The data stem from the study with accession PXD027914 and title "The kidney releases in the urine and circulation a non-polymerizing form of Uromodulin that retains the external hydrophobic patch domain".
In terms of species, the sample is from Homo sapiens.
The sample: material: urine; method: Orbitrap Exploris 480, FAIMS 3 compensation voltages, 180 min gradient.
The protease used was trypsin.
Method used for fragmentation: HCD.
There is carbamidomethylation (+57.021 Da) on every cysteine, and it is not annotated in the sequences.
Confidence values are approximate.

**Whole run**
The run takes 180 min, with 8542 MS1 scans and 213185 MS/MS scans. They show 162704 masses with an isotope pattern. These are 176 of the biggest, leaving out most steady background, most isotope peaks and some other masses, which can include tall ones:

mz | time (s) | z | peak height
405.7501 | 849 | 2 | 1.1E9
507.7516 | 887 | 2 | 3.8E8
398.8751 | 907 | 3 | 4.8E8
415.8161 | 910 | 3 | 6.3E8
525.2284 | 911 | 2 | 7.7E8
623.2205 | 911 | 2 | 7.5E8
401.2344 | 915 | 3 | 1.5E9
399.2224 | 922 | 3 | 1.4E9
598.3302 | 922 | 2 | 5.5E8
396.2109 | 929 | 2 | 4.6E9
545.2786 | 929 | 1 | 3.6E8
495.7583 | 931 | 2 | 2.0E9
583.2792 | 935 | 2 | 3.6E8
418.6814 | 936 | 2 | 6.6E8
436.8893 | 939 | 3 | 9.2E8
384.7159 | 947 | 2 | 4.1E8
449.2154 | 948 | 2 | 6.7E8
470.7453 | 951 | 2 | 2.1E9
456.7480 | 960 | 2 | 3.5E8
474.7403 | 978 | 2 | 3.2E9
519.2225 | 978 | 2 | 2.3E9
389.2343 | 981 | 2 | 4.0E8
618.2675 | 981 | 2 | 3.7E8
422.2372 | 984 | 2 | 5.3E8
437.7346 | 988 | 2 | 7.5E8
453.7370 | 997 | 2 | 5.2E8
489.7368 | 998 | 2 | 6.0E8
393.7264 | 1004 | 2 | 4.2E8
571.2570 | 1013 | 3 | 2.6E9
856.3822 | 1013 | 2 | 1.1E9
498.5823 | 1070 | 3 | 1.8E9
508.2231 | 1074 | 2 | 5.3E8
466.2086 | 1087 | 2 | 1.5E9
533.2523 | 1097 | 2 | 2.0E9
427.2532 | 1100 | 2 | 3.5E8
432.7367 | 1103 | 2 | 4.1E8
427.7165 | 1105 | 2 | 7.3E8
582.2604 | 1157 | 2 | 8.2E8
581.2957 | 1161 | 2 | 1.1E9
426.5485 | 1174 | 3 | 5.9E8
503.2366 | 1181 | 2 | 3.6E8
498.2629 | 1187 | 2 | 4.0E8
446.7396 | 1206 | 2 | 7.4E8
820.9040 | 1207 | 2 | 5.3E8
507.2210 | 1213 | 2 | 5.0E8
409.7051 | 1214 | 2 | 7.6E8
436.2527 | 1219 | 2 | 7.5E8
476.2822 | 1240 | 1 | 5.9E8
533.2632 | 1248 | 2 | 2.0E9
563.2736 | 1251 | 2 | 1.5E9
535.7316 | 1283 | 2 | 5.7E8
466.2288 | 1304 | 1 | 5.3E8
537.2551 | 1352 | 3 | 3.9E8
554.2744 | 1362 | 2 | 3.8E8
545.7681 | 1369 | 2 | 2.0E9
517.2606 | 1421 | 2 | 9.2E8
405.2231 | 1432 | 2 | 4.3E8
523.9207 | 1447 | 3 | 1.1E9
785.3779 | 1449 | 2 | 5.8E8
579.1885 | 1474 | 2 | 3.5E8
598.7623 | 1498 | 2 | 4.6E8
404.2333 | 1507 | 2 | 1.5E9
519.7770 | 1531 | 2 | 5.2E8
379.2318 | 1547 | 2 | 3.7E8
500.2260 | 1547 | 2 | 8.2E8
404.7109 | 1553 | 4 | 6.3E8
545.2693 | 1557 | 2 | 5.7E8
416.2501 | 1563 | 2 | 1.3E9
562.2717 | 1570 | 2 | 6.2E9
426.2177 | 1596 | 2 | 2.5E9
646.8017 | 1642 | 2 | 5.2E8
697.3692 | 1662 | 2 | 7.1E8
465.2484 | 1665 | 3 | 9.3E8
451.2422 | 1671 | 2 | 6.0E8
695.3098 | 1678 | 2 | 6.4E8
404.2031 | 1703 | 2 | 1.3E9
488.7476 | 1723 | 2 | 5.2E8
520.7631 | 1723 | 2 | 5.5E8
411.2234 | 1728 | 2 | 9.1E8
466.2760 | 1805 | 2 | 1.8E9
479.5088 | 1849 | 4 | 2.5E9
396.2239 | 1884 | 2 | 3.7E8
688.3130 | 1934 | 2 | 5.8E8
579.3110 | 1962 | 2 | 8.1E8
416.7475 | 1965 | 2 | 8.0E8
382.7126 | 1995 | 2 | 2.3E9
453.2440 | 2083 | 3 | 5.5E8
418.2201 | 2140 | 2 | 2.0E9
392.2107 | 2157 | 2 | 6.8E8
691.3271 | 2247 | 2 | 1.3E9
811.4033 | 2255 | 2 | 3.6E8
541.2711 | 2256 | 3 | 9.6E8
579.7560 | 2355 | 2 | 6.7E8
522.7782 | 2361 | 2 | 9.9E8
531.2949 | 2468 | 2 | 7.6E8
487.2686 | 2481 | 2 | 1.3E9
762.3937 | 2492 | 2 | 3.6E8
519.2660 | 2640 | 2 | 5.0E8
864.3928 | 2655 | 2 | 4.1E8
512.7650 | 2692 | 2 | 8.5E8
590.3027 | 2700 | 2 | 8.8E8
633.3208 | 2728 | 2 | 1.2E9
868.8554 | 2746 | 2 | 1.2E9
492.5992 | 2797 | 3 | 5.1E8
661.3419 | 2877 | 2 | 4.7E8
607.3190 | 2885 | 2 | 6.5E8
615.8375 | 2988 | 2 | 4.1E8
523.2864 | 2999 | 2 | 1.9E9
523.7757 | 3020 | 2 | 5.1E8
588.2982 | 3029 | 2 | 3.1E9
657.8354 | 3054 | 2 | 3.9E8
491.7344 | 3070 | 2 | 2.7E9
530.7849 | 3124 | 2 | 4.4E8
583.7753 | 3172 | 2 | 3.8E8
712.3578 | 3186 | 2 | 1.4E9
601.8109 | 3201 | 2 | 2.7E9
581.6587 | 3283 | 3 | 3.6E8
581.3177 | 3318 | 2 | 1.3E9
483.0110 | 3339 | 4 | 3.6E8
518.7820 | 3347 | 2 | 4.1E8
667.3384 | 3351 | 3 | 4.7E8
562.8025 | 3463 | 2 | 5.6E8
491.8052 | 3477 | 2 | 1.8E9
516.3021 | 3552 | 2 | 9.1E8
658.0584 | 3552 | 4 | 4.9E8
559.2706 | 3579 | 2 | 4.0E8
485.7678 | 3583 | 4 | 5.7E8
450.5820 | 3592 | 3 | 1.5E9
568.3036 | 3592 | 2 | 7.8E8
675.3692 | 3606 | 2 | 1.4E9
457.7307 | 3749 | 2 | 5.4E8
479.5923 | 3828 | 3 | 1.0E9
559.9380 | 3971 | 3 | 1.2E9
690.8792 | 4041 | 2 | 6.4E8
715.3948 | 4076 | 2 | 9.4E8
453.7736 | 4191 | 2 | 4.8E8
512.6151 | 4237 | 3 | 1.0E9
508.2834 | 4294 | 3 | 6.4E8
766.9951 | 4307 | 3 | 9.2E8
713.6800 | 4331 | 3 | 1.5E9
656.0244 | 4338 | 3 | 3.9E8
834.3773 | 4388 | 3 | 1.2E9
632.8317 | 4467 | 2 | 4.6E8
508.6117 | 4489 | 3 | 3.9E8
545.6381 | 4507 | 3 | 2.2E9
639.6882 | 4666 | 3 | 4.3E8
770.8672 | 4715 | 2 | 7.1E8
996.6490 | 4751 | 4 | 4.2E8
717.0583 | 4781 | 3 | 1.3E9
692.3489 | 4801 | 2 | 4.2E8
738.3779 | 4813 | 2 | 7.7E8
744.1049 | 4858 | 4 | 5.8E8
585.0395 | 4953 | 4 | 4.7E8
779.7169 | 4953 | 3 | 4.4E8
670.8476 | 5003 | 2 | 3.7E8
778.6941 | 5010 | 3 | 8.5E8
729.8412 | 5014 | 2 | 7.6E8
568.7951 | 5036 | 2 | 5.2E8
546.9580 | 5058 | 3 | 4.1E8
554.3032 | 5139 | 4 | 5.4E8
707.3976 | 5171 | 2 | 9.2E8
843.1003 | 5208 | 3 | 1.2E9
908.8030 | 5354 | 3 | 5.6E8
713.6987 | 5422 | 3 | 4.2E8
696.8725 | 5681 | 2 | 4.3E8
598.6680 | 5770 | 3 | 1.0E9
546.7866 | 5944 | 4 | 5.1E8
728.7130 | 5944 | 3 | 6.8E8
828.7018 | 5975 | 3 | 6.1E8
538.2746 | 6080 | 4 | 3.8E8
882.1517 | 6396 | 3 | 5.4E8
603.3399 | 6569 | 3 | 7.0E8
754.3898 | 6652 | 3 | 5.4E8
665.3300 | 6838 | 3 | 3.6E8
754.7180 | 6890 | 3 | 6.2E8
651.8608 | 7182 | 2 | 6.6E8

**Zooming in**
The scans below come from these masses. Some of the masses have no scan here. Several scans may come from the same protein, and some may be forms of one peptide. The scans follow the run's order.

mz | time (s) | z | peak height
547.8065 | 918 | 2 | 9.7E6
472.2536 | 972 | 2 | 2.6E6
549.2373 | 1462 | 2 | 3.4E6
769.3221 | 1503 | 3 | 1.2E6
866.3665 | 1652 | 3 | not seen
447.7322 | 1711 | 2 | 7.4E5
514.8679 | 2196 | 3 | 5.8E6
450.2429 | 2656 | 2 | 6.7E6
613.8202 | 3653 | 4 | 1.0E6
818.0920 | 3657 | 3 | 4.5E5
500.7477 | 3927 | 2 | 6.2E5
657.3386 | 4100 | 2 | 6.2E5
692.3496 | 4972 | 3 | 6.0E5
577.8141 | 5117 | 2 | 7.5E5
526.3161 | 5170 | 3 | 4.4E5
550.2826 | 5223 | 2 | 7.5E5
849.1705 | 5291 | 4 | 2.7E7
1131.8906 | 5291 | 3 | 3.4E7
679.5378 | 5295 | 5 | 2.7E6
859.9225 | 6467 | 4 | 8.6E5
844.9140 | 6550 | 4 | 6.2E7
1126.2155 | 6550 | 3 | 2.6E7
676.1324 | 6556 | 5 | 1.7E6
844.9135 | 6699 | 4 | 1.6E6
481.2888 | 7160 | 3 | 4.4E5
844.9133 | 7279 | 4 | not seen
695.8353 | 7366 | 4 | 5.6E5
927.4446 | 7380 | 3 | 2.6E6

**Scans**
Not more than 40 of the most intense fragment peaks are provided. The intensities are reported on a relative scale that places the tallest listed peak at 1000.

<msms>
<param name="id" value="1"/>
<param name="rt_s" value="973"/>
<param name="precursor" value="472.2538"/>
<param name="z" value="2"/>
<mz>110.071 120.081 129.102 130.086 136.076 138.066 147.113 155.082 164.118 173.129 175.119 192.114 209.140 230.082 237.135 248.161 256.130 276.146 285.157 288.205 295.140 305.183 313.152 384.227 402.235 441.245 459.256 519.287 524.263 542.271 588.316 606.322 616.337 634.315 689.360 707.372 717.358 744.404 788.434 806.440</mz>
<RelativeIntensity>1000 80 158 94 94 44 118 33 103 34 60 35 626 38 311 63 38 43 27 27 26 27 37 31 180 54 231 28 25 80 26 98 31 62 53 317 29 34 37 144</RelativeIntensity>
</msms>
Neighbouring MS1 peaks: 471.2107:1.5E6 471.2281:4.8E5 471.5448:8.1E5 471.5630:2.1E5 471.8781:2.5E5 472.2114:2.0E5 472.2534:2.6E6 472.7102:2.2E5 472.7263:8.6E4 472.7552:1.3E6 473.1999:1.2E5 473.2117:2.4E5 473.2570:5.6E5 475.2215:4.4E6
Interpretation: HVTSPQFK, high, 99%
Peak identities:
imm H	110.071
imm F	120.081
y1-H2O	129.102
y1-NH3	130.086
y1	147.113
a2	209.140
b2	237.135
internal SPQ-H2O	295.140
internal SPQ	313.152
y4	519.287
y5-H2O	588.316
y5	606.322
y6-H2O	689.360
y6	707.372
y7-H2O	788.434
y7	806.440

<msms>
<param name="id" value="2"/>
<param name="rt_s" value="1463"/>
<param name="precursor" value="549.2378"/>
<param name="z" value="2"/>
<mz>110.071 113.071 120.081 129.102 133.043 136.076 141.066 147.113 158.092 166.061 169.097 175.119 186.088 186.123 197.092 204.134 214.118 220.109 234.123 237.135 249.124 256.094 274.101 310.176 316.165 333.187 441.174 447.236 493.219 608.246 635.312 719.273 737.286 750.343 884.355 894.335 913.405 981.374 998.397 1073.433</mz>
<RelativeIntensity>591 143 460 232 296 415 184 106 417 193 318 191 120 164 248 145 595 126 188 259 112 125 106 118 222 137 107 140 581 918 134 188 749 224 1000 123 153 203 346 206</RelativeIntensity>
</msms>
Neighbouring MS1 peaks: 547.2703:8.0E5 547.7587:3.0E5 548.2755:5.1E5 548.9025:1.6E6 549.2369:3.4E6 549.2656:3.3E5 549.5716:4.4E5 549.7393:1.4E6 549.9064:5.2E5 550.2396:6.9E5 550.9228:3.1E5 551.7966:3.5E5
Interpretation: VNFEDCTGR, high, 99%
Peak identities:
imm F	120.081
imm C(cam)	133.043
y1-NH3	158.092
y1	175.119
a2	186.123
b2-NH3	197.092
b2	214.118
y3-NH3	316.165
y3	333.187
y4	493.219
y5	608.246
y6-H2O	719.273
y6	737.286
y7	884.355
y8-NH3	981.374
y8	998.397

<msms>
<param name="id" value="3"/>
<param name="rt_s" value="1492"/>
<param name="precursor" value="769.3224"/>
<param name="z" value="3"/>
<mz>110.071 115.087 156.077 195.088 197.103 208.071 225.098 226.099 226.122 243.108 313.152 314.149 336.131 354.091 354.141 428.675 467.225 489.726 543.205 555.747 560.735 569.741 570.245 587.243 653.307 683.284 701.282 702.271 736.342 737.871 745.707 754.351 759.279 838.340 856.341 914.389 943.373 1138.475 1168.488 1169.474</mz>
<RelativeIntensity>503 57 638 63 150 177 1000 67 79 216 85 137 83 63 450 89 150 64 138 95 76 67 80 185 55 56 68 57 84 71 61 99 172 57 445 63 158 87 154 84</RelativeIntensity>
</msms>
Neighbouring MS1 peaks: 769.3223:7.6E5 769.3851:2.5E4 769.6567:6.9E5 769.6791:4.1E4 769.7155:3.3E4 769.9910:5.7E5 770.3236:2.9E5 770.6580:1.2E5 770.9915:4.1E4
Interpretation: SHEIWTHSCPQSPGN(+0.98)GTDASH, high, 98%
Peak identities:
imm H	110.071
y1	156.077
a2	197.103
b2	225.098
b2 isotope	226.099
y2	243.108
internal PQS	313.152
y3	314.149
b3-H2O	336.131
b3	354.141
y9++	428.675
b4	467.225
b8++	489.726
internal PGN(+0.98)GTD	543.205
b9-H2O++	560.735
b9++	569.741
b9++ isotope	570.245
y6	587.243
b5	653.307
y7	702.271
b6-H2O	736.342
b6	754.351
y9-H2O	838.340
y9	856.341
y10	943.373
b9	1138.475
y12	1168.488

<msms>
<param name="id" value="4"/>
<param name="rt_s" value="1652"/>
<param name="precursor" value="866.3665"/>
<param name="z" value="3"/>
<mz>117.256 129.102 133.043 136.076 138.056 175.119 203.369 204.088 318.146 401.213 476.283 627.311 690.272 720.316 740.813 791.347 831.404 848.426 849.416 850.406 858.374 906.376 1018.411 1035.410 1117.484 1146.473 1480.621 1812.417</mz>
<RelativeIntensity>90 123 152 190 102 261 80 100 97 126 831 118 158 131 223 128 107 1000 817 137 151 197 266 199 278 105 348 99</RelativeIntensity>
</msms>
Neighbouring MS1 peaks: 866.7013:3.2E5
Interpretation: KSGGAPECACVPGYQEDANGNCQK, fairly high, 90%
Peak identities:
y1-H2O	129.102
imm C(cam)	133.043
imm Y	136.076
internal PGY	318.146
b5	401.213
b7	627.311
internal PGYQED	690.272
y6	720.316
y13++	740.813
y7	791.347
b9	858.374
y8	906.376
b10	1018.411
y9	1035.410
b11	1117.484
y13	1480.621

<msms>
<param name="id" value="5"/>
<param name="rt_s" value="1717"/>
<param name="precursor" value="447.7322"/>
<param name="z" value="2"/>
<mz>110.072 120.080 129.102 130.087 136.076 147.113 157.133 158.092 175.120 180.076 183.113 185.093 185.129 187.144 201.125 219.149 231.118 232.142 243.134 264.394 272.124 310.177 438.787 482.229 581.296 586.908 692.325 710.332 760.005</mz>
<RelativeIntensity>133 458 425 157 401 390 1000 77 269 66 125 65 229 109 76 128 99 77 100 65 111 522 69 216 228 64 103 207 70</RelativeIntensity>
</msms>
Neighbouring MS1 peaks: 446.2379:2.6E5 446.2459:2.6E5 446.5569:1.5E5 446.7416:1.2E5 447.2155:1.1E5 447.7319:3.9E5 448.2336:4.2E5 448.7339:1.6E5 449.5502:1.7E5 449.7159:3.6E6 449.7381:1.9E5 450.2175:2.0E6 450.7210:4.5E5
Interpretation: ALEVGDYK, high, 99%
Peak identities:
y1-H2O	129.102
y1-NH3	130.087
imm Y	136.076
y1	147.113
a2	157.133
b2	185.129
internal LE	243.134
internal VGD	272.124
y2	310.177
y4	482.229
y5	581.296
y6-H2O	692.325
y6	710.332

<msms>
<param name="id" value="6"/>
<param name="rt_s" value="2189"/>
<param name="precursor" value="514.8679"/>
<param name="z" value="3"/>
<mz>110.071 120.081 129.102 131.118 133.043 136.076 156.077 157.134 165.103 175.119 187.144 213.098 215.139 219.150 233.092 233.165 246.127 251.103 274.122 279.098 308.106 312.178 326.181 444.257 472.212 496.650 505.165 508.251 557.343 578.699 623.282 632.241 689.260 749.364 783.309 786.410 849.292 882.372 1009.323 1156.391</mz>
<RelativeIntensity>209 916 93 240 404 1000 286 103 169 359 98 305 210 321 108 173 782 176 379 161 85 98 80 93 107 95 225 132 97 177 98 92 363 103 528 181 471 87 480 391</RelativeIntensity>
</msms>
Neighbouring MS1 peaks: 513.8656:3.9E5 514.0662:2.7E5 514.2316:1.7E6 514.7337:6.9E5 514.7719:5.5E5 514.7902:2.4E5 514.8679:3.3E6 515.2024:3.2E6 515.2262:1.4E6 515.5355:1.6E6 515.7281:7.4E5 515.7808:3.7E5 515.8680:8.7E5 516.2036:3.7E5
Interpretation: no confident match

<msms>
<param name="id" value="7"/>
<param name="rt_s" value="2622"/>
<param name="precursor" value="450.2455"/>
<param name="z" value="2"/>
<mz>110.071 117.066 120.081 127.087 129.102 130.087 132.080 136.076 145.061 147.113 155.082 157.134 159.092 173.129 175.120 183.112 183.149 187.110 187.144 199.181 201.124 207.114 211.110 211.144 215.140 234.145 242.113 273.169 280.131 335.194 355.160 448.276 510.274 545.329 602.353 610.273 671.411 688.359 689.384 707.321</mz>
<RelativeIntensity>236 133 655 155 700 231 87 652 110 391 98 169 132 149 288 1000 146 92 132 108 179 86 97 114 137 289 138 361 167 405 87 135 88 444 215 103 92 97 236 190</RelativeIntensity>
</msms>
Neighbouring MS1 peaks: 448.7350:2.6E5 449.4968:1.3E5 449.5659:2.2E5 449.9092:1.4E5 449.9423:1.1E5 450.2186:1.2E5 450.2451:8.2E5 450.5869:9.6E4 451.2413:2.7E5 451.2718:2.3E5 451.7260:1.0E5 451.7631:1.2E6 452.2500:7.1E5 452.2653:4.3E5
Interpretation: (-17.03)-QVSGPLTSK, high, 99%
Peak identities:
internal SG-CO	117.066
internal GP-CO	127.087
y1-H2O	129.102
y1-NH3	130.087
internal SG	145.061
y1	147.113
internal GP	155.082
a2	183.112
internal PL-CO	183.149
internal VS	187.110
internal LT-CO	187.144
b2	211.110
internal PL	211.144
internal LT	215.140
y2	234.145
internal SGP	242.113
y5++	273.169
b3-H2O	280.131
y3	335.194
b4	355.160
y4	448.276
y5	545.329
y6	602.353
y7	689.384

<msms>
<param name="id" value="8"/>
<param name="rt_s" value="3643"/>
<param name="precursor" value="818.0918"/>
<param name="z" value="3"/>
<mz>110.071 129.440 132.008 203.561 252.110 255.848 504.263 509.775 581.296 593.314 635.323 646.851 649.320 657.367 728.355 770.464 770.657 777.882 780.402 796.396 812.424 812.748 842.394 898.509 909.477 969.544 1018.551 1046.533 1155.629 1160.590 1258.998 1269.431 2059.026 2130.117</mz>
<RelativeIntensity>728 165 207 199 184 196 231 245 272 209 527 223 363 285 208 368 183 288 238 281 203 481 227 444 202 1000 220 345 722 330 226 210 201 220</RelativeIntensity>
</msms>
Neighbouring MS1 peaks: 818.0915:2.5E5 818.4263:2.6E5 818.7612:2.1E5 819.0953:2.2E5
Interpretation: DGRPEIQLHNHWAQLTVGAGPR, fairly high, 90%
Peak identities:
imm H	110.071
internal HN	252.110
y12++	646.851
b11++	649.320
y7	657.367
y8	770.464
b13++	777.882
b7	796.396
precursor-NH3+++	812.424
y9	898.509
b8	909.477
y10	969.544
b9	1046.533
y11	1155.629
b10	1160.590

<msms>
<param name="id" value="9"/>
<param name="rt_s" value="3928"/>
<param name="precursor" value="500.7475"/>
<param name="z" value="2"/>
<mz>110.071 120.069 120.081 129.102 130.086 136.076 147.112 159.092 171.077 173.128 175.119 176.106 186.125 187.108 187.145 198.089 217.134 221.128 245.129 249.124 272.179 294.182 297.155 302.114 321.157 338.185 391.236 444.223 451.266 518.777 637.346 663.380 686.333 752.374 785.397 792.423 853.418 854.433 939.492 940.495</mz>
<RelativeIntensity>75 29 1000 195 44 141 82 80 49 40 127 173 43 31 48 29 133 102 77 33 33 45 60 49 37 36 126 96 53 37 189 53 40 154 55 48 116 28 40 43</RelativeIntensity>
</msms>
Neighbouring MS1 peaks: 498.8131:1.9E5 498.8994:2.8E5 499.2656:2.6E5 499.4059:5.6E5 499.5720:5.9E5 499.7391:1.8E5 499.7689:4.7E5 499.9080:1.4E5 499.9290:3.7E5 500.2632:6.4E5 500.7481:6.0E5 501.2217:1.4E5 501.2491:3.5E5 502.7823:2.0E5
Interpretation: FTDWIYR, high, 99%
Peak identities:
imm F	120.081
imm Y	136.076
imm W	159.092
y1	175.119
a2	221.128
b2	249.124
internal DW	302.114
y2-NH3	321.157
y2	338.185
y3	451.266
y4	637.346
y5	752.374
y6	853.418

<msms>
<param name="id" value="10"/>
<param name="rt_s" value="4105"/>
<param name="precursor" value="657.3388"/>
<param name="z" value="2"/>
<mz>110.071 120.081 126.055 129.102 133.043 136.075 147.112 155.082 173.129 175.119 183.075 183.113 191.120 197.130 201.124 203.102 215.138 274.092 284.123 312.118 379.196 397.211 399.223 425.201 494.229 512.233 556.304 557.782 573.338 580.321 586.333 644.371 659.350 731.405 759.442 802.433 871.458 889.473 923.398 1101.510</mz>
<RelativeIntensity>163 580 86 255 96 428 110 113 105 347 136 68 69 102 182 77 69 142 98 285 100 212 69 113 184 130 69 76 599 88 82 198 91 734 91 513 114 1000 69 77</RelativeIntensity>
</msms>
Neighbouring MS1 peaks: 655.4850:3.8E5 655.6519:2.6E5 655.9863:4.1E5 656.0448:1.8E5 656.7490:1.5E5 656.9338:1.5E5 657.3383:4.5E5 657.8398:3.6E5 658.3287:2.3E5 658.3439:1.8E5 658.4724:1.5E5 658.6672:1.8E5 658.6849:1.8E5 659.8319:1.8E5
Interpretation: (-17.03)-QAEISASAPTSLR, high, 99%
Peak identities:
a2	155.082
internal IS-CO	173.129
y1	175.119
b2	183.075
internal IS-H2O	183.113
internal IS	201.124
a3	284.123
b3	312.118
internal PTSL	399.223
b4	425.201
b5-H2O	494.229
b5	512.233
y5-NH3	556.304
y11-NH3++	557.782
y5	573.338
y6	644.371
y7	731.405
y8	802.433
y9-H2O	871.458
y9	889.473

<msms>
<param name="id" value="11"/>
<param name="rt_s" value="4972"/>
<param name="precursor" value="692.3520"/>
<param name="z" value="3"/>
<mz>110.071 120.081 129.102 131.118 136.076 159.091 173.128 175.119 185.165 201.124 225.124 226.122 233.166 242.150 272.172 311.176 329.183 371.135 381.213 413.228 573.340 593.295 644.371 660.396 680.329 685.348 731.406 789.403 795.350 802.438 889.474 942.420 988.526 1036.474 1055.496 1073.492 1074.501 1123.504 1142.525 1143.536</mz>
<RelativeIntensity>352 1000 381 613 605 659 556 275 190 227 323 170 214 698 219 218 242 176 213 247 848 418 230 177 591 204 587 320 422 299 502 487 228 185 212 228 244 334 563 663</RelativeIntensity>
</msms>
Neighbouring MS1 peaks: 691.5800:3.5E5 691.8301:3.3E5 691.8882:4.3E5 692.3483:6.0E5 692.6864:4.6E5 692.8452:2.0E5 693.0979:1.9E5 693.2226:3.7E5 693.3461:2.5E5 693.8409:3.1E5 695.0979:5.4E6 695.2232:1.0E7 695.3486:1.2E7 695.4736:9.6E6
Against scan 10, this peptide measures about 761.37 Da heavier. Shared peaks include scan 10's y1, y5, y6, y7, y8 and y9. Shifted by that mass: that scan's b3 to 1073.492 (b9 here).
Interpretation: DSWLDKQAEISASAPTSLR, fairly high, 90%
Peak identities:
imm W	159.091
y1	175.119
b3-H2O	371.135
y5	573.340
y6	644.371
y7	731.406
y8	802.438
y9	889.474
b9-H2O	1055.496
b9	1073.492
b9 isotope	1074.501

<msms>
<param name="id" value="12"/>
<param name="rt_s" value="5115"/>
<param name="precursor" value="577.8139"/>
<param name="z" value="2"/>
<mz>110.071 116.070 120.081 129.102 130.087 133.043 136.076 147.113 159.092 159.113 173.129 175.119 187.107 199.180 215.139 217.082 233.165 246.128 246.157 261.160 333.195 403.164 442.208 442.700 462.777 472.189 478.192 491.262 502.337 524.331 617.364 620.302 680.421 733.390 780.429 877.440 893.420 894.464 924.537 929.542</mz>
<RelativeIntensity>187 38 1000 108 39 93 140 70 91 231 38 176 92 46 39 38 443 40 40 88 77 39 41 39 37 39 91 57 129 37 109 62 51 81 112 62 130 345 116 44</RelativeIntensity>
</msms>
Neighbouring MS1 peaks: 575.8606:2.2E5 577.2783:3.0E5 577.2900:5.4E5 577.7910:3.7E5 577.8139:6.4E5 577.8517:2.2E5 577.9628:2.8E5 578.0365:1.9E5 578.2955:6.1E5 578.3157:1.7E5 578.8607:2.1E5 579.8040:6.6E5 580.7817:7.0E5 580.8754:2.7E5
Interpretation: FLNYDLTLR, high, 99%
Peak identities:
imm F	120.081
imm Y	136.076
y1	175.119
internal LT	215.139
a2	233.165
b2	261.160
y4	502.337
y5	617.364
y6	780.429
y7-NH3	877.440
y7	894.464

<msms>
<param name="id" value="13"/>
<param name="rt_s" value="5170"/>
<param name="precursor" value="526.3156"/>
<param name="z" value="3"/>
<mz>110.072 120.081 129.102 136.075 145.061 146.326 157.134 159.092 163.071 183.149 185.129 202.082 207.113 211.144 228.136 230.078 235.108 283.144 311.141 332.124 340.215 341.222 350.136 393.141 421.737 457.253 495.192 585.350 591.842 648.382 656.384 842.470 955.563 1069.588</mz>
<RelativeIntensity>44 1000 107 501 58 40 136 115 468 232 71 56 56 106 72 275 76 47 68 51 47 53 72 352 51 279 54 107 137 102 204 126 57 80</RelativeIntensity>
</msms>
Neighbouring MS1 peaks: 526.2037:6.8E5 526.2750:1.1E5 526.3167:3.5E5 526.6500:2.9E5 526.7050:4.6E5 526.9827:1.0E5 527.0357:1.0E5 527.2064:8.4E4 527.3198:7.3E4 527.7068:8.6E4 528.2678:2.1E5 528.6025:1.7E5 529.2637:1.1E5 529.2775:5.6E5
Interpretation: LAPLLNLWAKPQGR, high, 99%
Peak identities:
a2	157.134
imm W	159.092
b2	185.129
internal LLN	341.222
y7++	421.737
y4	457.253
y5	585.350
y10++	591.842
y11++	648.382
y6	656.384
y7	842.470
y8	955.563
y9	1069.588

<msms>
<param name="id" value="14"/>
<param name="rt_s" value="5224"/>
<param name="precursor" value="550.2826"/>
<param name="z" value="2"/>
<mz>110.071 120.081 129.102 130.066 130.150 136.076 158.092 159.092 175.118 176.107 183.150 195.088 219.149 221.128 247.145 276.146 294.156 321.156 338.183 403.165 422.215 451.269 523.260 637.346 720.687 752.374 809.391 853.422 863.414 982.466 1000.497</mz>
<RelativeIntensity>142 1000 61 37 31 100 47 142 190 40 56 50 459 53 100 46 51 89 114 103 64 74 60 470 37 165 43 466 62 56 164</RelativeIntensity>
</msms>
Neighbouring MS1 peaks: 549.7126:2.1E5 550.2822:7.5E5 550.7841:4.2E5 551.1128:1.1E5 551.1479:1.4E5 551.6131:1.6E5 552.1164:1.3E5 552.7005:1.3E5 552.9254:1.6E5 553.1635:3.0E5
Relative to scan 9, the neutral mass is about 99.07 Da heavier. The peaks in common include that scan's y1, y2, y3, y4, y5 and y6.
Interpretation: VFTDWIYR, high, 99%
Peak identities:
imm F	120.081
imm Y	136.076
y1-NH3	158.092
imm W	159.092
y1	175.118
a2	219.149
b2	247.145
y2-NH3	321.156
y2	338.183
internal TDW	403.165
y3	451.269
y4	637.346
y5	752.374
y6	853.422
y7	1000.497

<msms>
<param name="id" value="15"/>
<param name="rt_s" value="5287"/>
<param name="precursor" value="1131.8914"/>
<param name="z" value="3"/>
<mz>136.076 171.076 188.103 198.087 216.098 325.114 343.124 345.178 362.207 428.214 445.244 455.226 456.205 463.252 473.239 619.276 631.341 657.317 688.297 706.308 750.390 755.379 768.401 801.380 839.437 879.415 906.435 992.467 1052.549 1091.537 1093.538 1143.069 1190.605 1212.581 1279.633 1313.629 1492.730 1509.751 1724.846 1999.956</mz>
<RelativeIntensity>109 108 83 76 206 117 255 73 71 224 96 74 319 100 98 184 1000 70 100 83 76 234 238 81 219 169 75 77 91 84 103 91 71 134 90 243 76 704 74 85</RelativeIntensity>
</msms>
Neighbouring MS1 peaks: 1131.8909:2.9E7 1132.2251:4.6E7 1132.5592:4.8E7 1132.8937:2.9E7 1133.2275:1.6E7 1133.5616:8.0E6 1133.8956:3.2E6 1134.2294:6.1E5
Interpretation: QSSGLYSLSSVVSVTSSSQPVTCNVAHPATNTK, high, 99%
Peak identities:
imm Y	136.076
a2	188.103
b2-H2O	198.087
b2	216.098
b4-NH3	343.124
y3-NH3	345.178
y3	362.207
y4-H2O	445.244
b5-H2O	455.226
b5-NH3	456.205
y4	463.252
b5	473.239
b6-NH3	619.276
y6	631.341
y12++	657.317
b7-NH3	706.308
y7-H2O	750.390
y14++	755.379
y7	768.401
y8	839.437
y17++	906.435
b10-H2O	992.467
y10	1052.549
b11-H2O	1091.537
y21++	1093.538
y22++	1143.069
b12-H2O	1190.605
y11	1212.581
y25++	1279.633
y12	1313.629
y14-NH3	1492.730
y14	1509.751
y16	1724.846
y19	1999.956

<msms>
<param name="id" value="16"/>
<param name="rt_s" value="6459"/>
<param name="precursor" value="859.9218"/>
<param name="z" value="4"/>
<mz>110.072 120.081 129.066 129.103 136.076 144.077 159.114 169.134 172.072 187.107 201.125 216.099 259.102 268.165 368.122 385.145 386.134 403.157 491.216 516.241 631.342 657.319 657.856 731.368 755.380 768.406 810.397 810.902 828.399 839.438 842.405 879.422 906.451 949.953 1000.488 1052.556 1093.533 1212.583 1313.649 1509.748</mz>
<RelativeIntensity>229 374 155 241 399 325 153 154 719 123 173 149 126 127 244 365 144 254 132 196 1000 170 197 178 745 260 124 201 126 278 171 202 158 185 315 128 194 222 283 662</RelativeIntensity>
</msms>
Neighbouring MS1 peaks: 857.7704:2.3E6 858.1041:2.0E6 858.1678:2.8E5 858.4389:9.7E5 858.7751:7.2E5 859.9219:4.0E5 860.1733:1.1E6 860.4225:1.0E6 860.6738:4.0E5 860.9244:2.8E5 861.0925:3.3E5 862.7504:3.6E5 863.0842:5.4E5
Against scan 15, the neutral mass is about 43.01 Da heavier. Recurring here: scan 15's y10, y11, y12, y12++, y14, y14++, y17++ and y21++. Shifted by that mass: that scan's b2 to 259.102, b5 to 516.241.
Interpretation: (+43.01)-QSSGLYSLSSVVSVTSSSQPVTCNVAHPATNTK, fairly high, 90%
Peak identities:
imm H	110.072
y1-H2O	129.103
imm Y	136.076
a1	144.077
internal SV-CO	159.114
b1	172.072
internal SV	187.107
internal SL	201.125
internal SQ	216.099
b2	259.102
b4-H2O	385.145
b4-NH3	386.134
b4	403.157
b5	516.241
y6	631.342
y12++	657.319
y14++	755.380
y7	768.406
y15-H2O++	810.397
y15-NH3++	810.902
y8	839.438
b8	879.422
y17++	906.451
y18++	949.953
y19++	1000.488
y10	1052.556
y21++	1093.533
y11	1212.583
y12	1313.649
y14	1509.748

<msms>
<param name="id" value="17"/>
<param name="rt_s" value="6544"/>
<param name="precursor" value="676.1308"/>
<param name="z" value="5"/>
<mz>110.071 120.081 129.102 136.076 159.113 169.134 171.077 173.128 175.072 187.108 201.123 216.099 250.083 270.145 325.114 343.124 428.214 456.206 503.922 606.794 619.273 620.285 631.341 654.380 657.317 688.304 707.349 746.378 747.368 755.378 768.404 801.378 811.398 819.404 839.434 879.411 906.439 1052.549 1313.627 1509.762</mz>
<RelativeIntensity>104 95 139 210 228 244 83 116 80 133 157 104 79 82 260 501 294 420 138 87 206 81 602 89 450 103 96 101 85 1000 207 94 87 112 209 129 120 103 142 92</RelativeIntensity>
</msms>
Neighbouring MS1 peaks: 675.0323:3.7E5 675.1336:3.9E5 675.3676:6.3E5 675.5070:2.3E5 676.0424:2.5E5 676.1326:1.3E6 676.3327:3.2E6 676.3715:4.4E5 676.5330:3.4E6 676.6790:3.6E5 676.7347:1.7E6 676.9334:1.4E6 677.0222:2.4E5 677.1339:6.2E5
Compared with scan 15, this peptide measures about 17.03 Da lighter. The peaks in common include scan 15's y7, y8, y10, y12, y12++, y14, y14++ and y17++. Moved by the same mass: that scan's b5 to 456.206.
Interpretation: (-17.03)-QSSGLYSLSSVVSVTSSSQPVTCNVAHPATNTK, fairly high, 90%
Peak identities:
imm H	110.071
y1-H2O	129.102
imm Y	136.076
internal SV-CO	159.113
a2	171.077
internal SL-CO	173.128
internal SS	175.072
internal SV	187.108
internal SL	201.123
internal SQ	216.099
internal PAT	270.145
b4-H2O	325.114
b4	343.124
a5	428.214
b5	456.206
y14+++	503.922
y11++	606.794
b6	619.273
y6	631.341
y12++	657.317
y14-H2O++	746.378
y14++	755.378
y7	768.404
b8-H2O	801.378
y8	839.434
y17++	906.439
y10	1052.549
y12	1313.627
y14	1509.762

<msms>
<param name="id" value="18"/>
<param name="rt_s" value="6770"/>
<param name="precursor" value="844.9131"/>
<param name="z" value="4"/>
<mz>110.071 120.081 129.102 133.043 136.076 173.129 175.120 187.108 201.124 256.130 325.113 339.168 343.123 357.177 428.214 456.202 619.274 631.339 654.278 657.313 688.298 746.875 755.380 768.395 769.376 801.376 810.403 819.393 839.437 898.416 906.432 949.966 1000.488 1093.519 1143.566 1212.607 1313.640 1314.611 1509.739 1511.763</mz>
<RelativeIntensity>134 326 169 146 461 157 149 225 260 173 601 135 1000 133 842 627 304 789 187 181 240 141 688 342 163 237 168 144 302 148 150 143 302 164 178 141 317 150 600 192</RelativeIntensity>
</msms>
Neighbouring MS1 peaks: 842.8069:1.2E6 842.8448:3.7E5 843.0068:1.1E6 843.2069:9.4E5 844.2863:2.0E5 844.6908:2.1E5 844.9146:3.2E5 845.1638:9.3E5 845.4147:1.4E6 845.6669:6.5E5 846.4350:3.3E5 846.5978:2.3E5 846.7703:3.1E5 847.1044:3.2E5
The same neutral mass as scan 17, at another charge, but 4 min later. Shared peaks include that scan's b6, y6, y7, y8, y12, y12++, y14 and y14++.
Interpretation: (-17.03)-QSSGLYSLSSVVSVTSSSQPVTCNVAHPATNTK, fairly high, 90%
Peak identities:
imm H	110.071
y1-H2O	129.102
imm C(cam)	133.043
imm Y	136.076
internal SL-CO	173.129
internal SV	187.108
internal SL	201.124
b4-H2O	325.113
b4	343.123
a5	428.214
b5	456.202
b6	619.274
y6	631.339
y12++	657.313
b7-H2O	688.298
y14-NH3++	746.875
y14++	755.380
y7	768.395
b8-H2O	801.376
y15-H2O++	810.403
b8	819.393
y8	839.437
b9	906.432
y18++	949.966
y19++	1000.488
y21++	1093.519
y12	1313.640
y14	1509.739

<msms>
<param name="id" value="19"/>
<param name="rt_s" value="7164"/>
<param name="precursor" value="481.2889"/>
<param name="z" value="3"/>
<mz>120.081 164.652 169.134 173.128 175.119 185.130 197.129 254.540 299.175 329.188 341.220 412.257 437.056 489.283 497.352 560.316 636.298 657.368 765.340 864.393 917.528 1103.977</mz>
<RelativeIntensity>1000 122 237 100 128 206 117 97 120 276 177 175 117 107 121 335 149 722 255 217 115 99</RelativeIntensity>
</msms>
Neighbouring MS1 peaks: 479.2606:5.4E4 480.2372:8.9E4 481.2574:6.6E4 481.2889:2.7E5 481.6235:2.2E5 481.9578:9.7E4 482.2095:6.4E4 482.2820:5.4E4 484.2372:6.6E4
Interpretation: IALGGLLFPASNLR, high, 99%
Peak identities:
imm F	120.081
y1	175.119
b2	185.130
internal ALGG	299.175
y6++	329.188
internal LGGL	341.220
b5	412.257
y4	489.283
y5	560.316
y6	657.368
y8	917.528

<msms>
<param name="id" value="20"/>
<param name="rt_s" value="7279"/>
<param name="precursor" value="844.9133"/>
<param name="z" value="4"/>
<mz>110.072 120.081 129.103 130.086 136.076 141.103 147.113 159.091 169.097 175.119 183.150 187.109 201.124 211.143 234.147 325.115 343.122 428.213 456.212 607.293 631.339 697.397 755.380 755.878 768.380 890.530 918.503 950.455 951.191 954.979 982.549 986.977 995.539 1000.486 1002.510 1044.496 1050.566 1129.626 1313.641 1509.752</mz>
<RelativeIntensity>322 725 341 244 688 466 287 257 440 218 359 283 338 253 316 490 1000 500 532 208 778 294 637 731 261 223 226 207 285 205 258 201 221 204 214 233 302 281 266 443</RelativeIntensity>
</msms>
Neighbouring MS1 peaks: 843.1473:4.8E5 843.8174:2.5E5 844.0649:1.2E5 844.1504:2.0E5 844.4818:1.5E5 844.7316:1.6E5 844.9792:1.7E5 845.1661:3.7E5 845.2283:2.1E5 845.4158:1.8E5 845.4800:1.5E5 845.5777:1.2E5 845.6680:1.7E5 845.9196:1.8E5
Interpretation: Q(-17.03)SSGLYSLSSVVSVTSSSQPVTCNVAHPATNTK, very low, 35%
Peak identities:
imm H	110.072
y1-H2O	129.103
y1-NH3	130.086
imm Y	136.076
y1	147.113
b4-H2O	325.115
b4	343.122
a5	428.213
b5	456.212
y6	631.339
y14++	755.380
y14++ isotope	755.878
y19++	1000.486
y12	1313.641
y14	1509.752

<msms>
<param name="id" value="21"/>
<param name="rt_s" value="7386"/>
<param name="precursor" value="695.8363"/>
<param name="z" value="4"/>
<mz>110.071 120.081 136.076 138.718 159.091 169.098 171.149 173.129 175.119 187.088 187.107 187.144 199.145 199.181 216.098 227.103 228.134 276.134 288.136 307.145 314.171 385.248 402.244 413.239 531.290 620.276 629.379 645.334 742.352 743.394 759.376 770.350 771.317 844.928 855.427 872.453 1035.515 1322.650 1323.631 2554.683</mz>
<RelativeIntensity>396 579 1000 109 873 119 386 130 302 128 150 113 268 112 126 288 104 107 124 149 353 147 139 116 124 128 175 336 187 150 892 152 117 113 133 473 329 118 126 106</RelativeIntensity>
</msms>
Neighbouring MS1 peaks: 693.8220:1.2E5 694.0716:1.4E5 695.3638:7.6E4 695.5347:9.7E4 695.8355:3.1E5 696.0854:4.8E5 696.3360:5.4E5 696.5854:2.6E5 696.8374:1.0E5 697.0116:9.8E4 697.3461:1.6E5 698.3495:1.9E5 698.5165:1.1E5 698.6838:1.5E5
Interpretation: VVDVSQDDPEVQFTWYINNEQVR, high, 99%
Peak identities:
imm F	120.081
imm Y	136.076
imm W	159.091
internal VS-H2O	169.098
a2	171.149
y1	175.119
internal VS	187.107
b2	199.145
internal SQ	216.098
internal PE	227.103
internal VQ	228.134
internal QF	276.134
internal TW	288.136
b3	314.171
y3	402.244
b4	413.239
y4	531.290
y5	645.334
y6-NH3	742.352
y6	759.376
y7-NH3	855.427
y7	872.453
y8	1035.515
y10	1322.650

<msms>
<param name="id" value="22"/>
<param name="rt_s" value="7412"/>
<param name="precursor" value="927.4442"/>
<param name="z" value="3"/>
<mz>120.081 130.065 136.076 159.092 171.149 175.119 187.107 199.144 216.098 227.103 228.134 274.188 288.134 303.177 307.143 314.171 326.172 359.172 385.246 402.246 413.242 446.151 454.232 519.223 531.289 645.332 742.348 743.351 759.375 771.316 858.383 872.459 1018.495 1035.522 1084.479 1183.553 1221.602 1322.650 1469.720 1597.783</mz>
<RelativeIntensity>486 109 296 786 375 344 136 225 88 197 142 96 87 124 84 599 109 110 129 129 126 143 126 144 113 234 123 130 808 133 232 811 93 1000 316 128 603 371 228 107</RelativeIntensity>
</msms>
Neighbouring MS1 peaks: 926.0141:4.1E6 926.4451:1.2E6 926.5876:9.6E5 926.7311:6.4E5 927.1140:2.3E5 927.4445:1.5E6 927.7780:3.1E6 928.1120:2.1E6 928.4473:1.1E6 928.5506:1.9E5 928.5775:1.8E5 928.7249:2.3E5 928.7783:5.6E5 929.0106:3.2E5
The same neutral mass as scan 21, at another charge and at about the same time. Shared peaks include that scan's y1, y3, y4, y5, y6, y7, y8 and y10.
Interpretation: VVDVSQDDPEVQFTWYINNEQVR, high, 99%
Peak identities:
imm F	120.081
imm Y	136.076
imm W	159.092
a2	171.149
y1	175.119
internal VS	187.107
b2	199.144
internal SQ	216.098
internal PE	227.103
internal VQ	228.134
y2	274.188
internal TW	288.134
b3	314.171
internal PEV	326.172
a4	385.246
y3	402.246
b4	413.242
internal SQDD	446.151
internal PEVQ	454.232
y4	531.289
y5	645.332
y6-NH3	742.348
b7	743.351
y6	759.375
b8	858.383
y7	872.459
y8-NH3	1018.495
y8	1035.522
b10	1084.479
b11	1183.553
y9	1221.602
y10	1322.650
y11	1469.720
y12	1597.783

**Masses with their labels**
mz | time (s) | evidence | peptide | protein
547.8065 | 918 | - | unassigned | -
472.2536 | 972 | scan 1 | HVTSPQFK | FAT1
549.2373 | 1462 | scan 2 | VNFEDCTGR | CDH1
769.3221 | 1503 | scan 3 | SHEIWTHSCPQSPGN(+0.98)GTDASH | SHBG
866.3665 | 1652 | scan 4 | KSGGAPECACVPGYQEDANGNCQK | MUC13
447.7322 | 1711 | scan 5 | ALEVGDYK | CDH1
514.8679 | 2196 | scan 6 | unassigned | -
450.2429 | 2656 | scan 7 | (-17.03)-QVSGPLTSK | SHBG
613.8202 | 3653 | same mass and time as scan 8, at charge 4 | DGRPEIQLHNHWAQLTVGAGPR | SHBG
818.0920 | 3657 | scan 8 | DGRPEIQLHNHWAQLTVGAGPR | SHBG
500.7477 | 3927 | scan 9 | FTDWIYR | TMPRSS2
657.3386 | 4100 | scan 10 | (-17.03)-QAEISASAPTSLR | SHBG
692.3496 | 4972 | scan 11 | DSWLDKQAEISASAPTSLR | SHBG
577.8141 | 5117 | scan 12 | FLNYDLTLR | MUC13
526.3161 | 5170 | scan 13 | LAPLLNLWAKPQGR | SHBG
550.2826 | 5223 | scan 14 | VFTDWIYR | TMPRSS2
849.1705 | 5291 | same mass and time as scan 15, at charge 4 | QSSGLYSLSSVVSVTSSSQPVTCNVAHPATNTK | -
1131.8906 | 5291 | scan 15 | QSSGLYSLSSVVSVTSSSQPVTCNVAHPATNTK | -
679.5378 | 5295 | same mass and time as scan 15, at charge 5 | QSSGLYSLSSVVSVTSSSQPVTCNVAHPATNTK | -
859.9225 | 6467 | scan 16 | (+43.01)-QSSGLYSLSSVVSVTSSSQPVTCNVAHPATNTK | -
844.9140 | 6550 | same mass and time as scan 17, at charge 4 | (-17.03)-QSSGLYSLSSVVSVTSSSQPVTCNVAHPATNTK | -
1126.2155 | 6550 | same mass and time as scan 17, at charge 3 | (-17.03)-QSSGLYSLSSVVSVTSSSQPVTCNVAHPATNTK | -
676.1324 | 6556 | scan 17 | (-17.03)-QSSGLYSLSSVVSVTSSSQPVTCNVAHPATNTK | -
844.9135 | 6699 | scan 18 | (-17.03)-QSSGLYSLSSVVSVTSSSQPVTCNVAHPATNTK | -
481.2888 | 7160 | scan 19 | IALGGLLFPASNLR | SHBG
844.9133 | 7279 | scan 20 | Q(-17.03)SSGLYSLSSVVSVTSSSQPVTCNVAHPATNTK (only a guess) | -
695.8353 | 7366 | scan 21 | VVDVSQDDPEVQFTWYINNEQVR | -
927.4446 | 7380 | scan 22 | VVDVSQDDPEVQFTWYINNEQVR | -

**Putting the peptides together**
- Scans 2 and 5: 2 peptides of Cadherin-1 (CDH1, P12830). These scans cover residues 55-63 and 657-664 of its 882 residues.
- Scans 3, 7, 8, 10, 11, 13 and 19: 7 peptides of Sex hormone-binding globulin (SHBG, P04278). These scans cover residues 102-123, 155-163, 170-183, 197-215, 333-346 and 382-402 of its 402 residues.
- Scans 4 and 12: 2 peptides of Mucin-13 (MUC13, Q9H3R2). These scans cover residues 317-325 and 382-405 of its 512 residues.
- Scans 9 and 14: 2 peptides of Transmembrane protease serine 2 (TMPRSS2, O15393). These scans cover residues 479-486 of its 492 residues.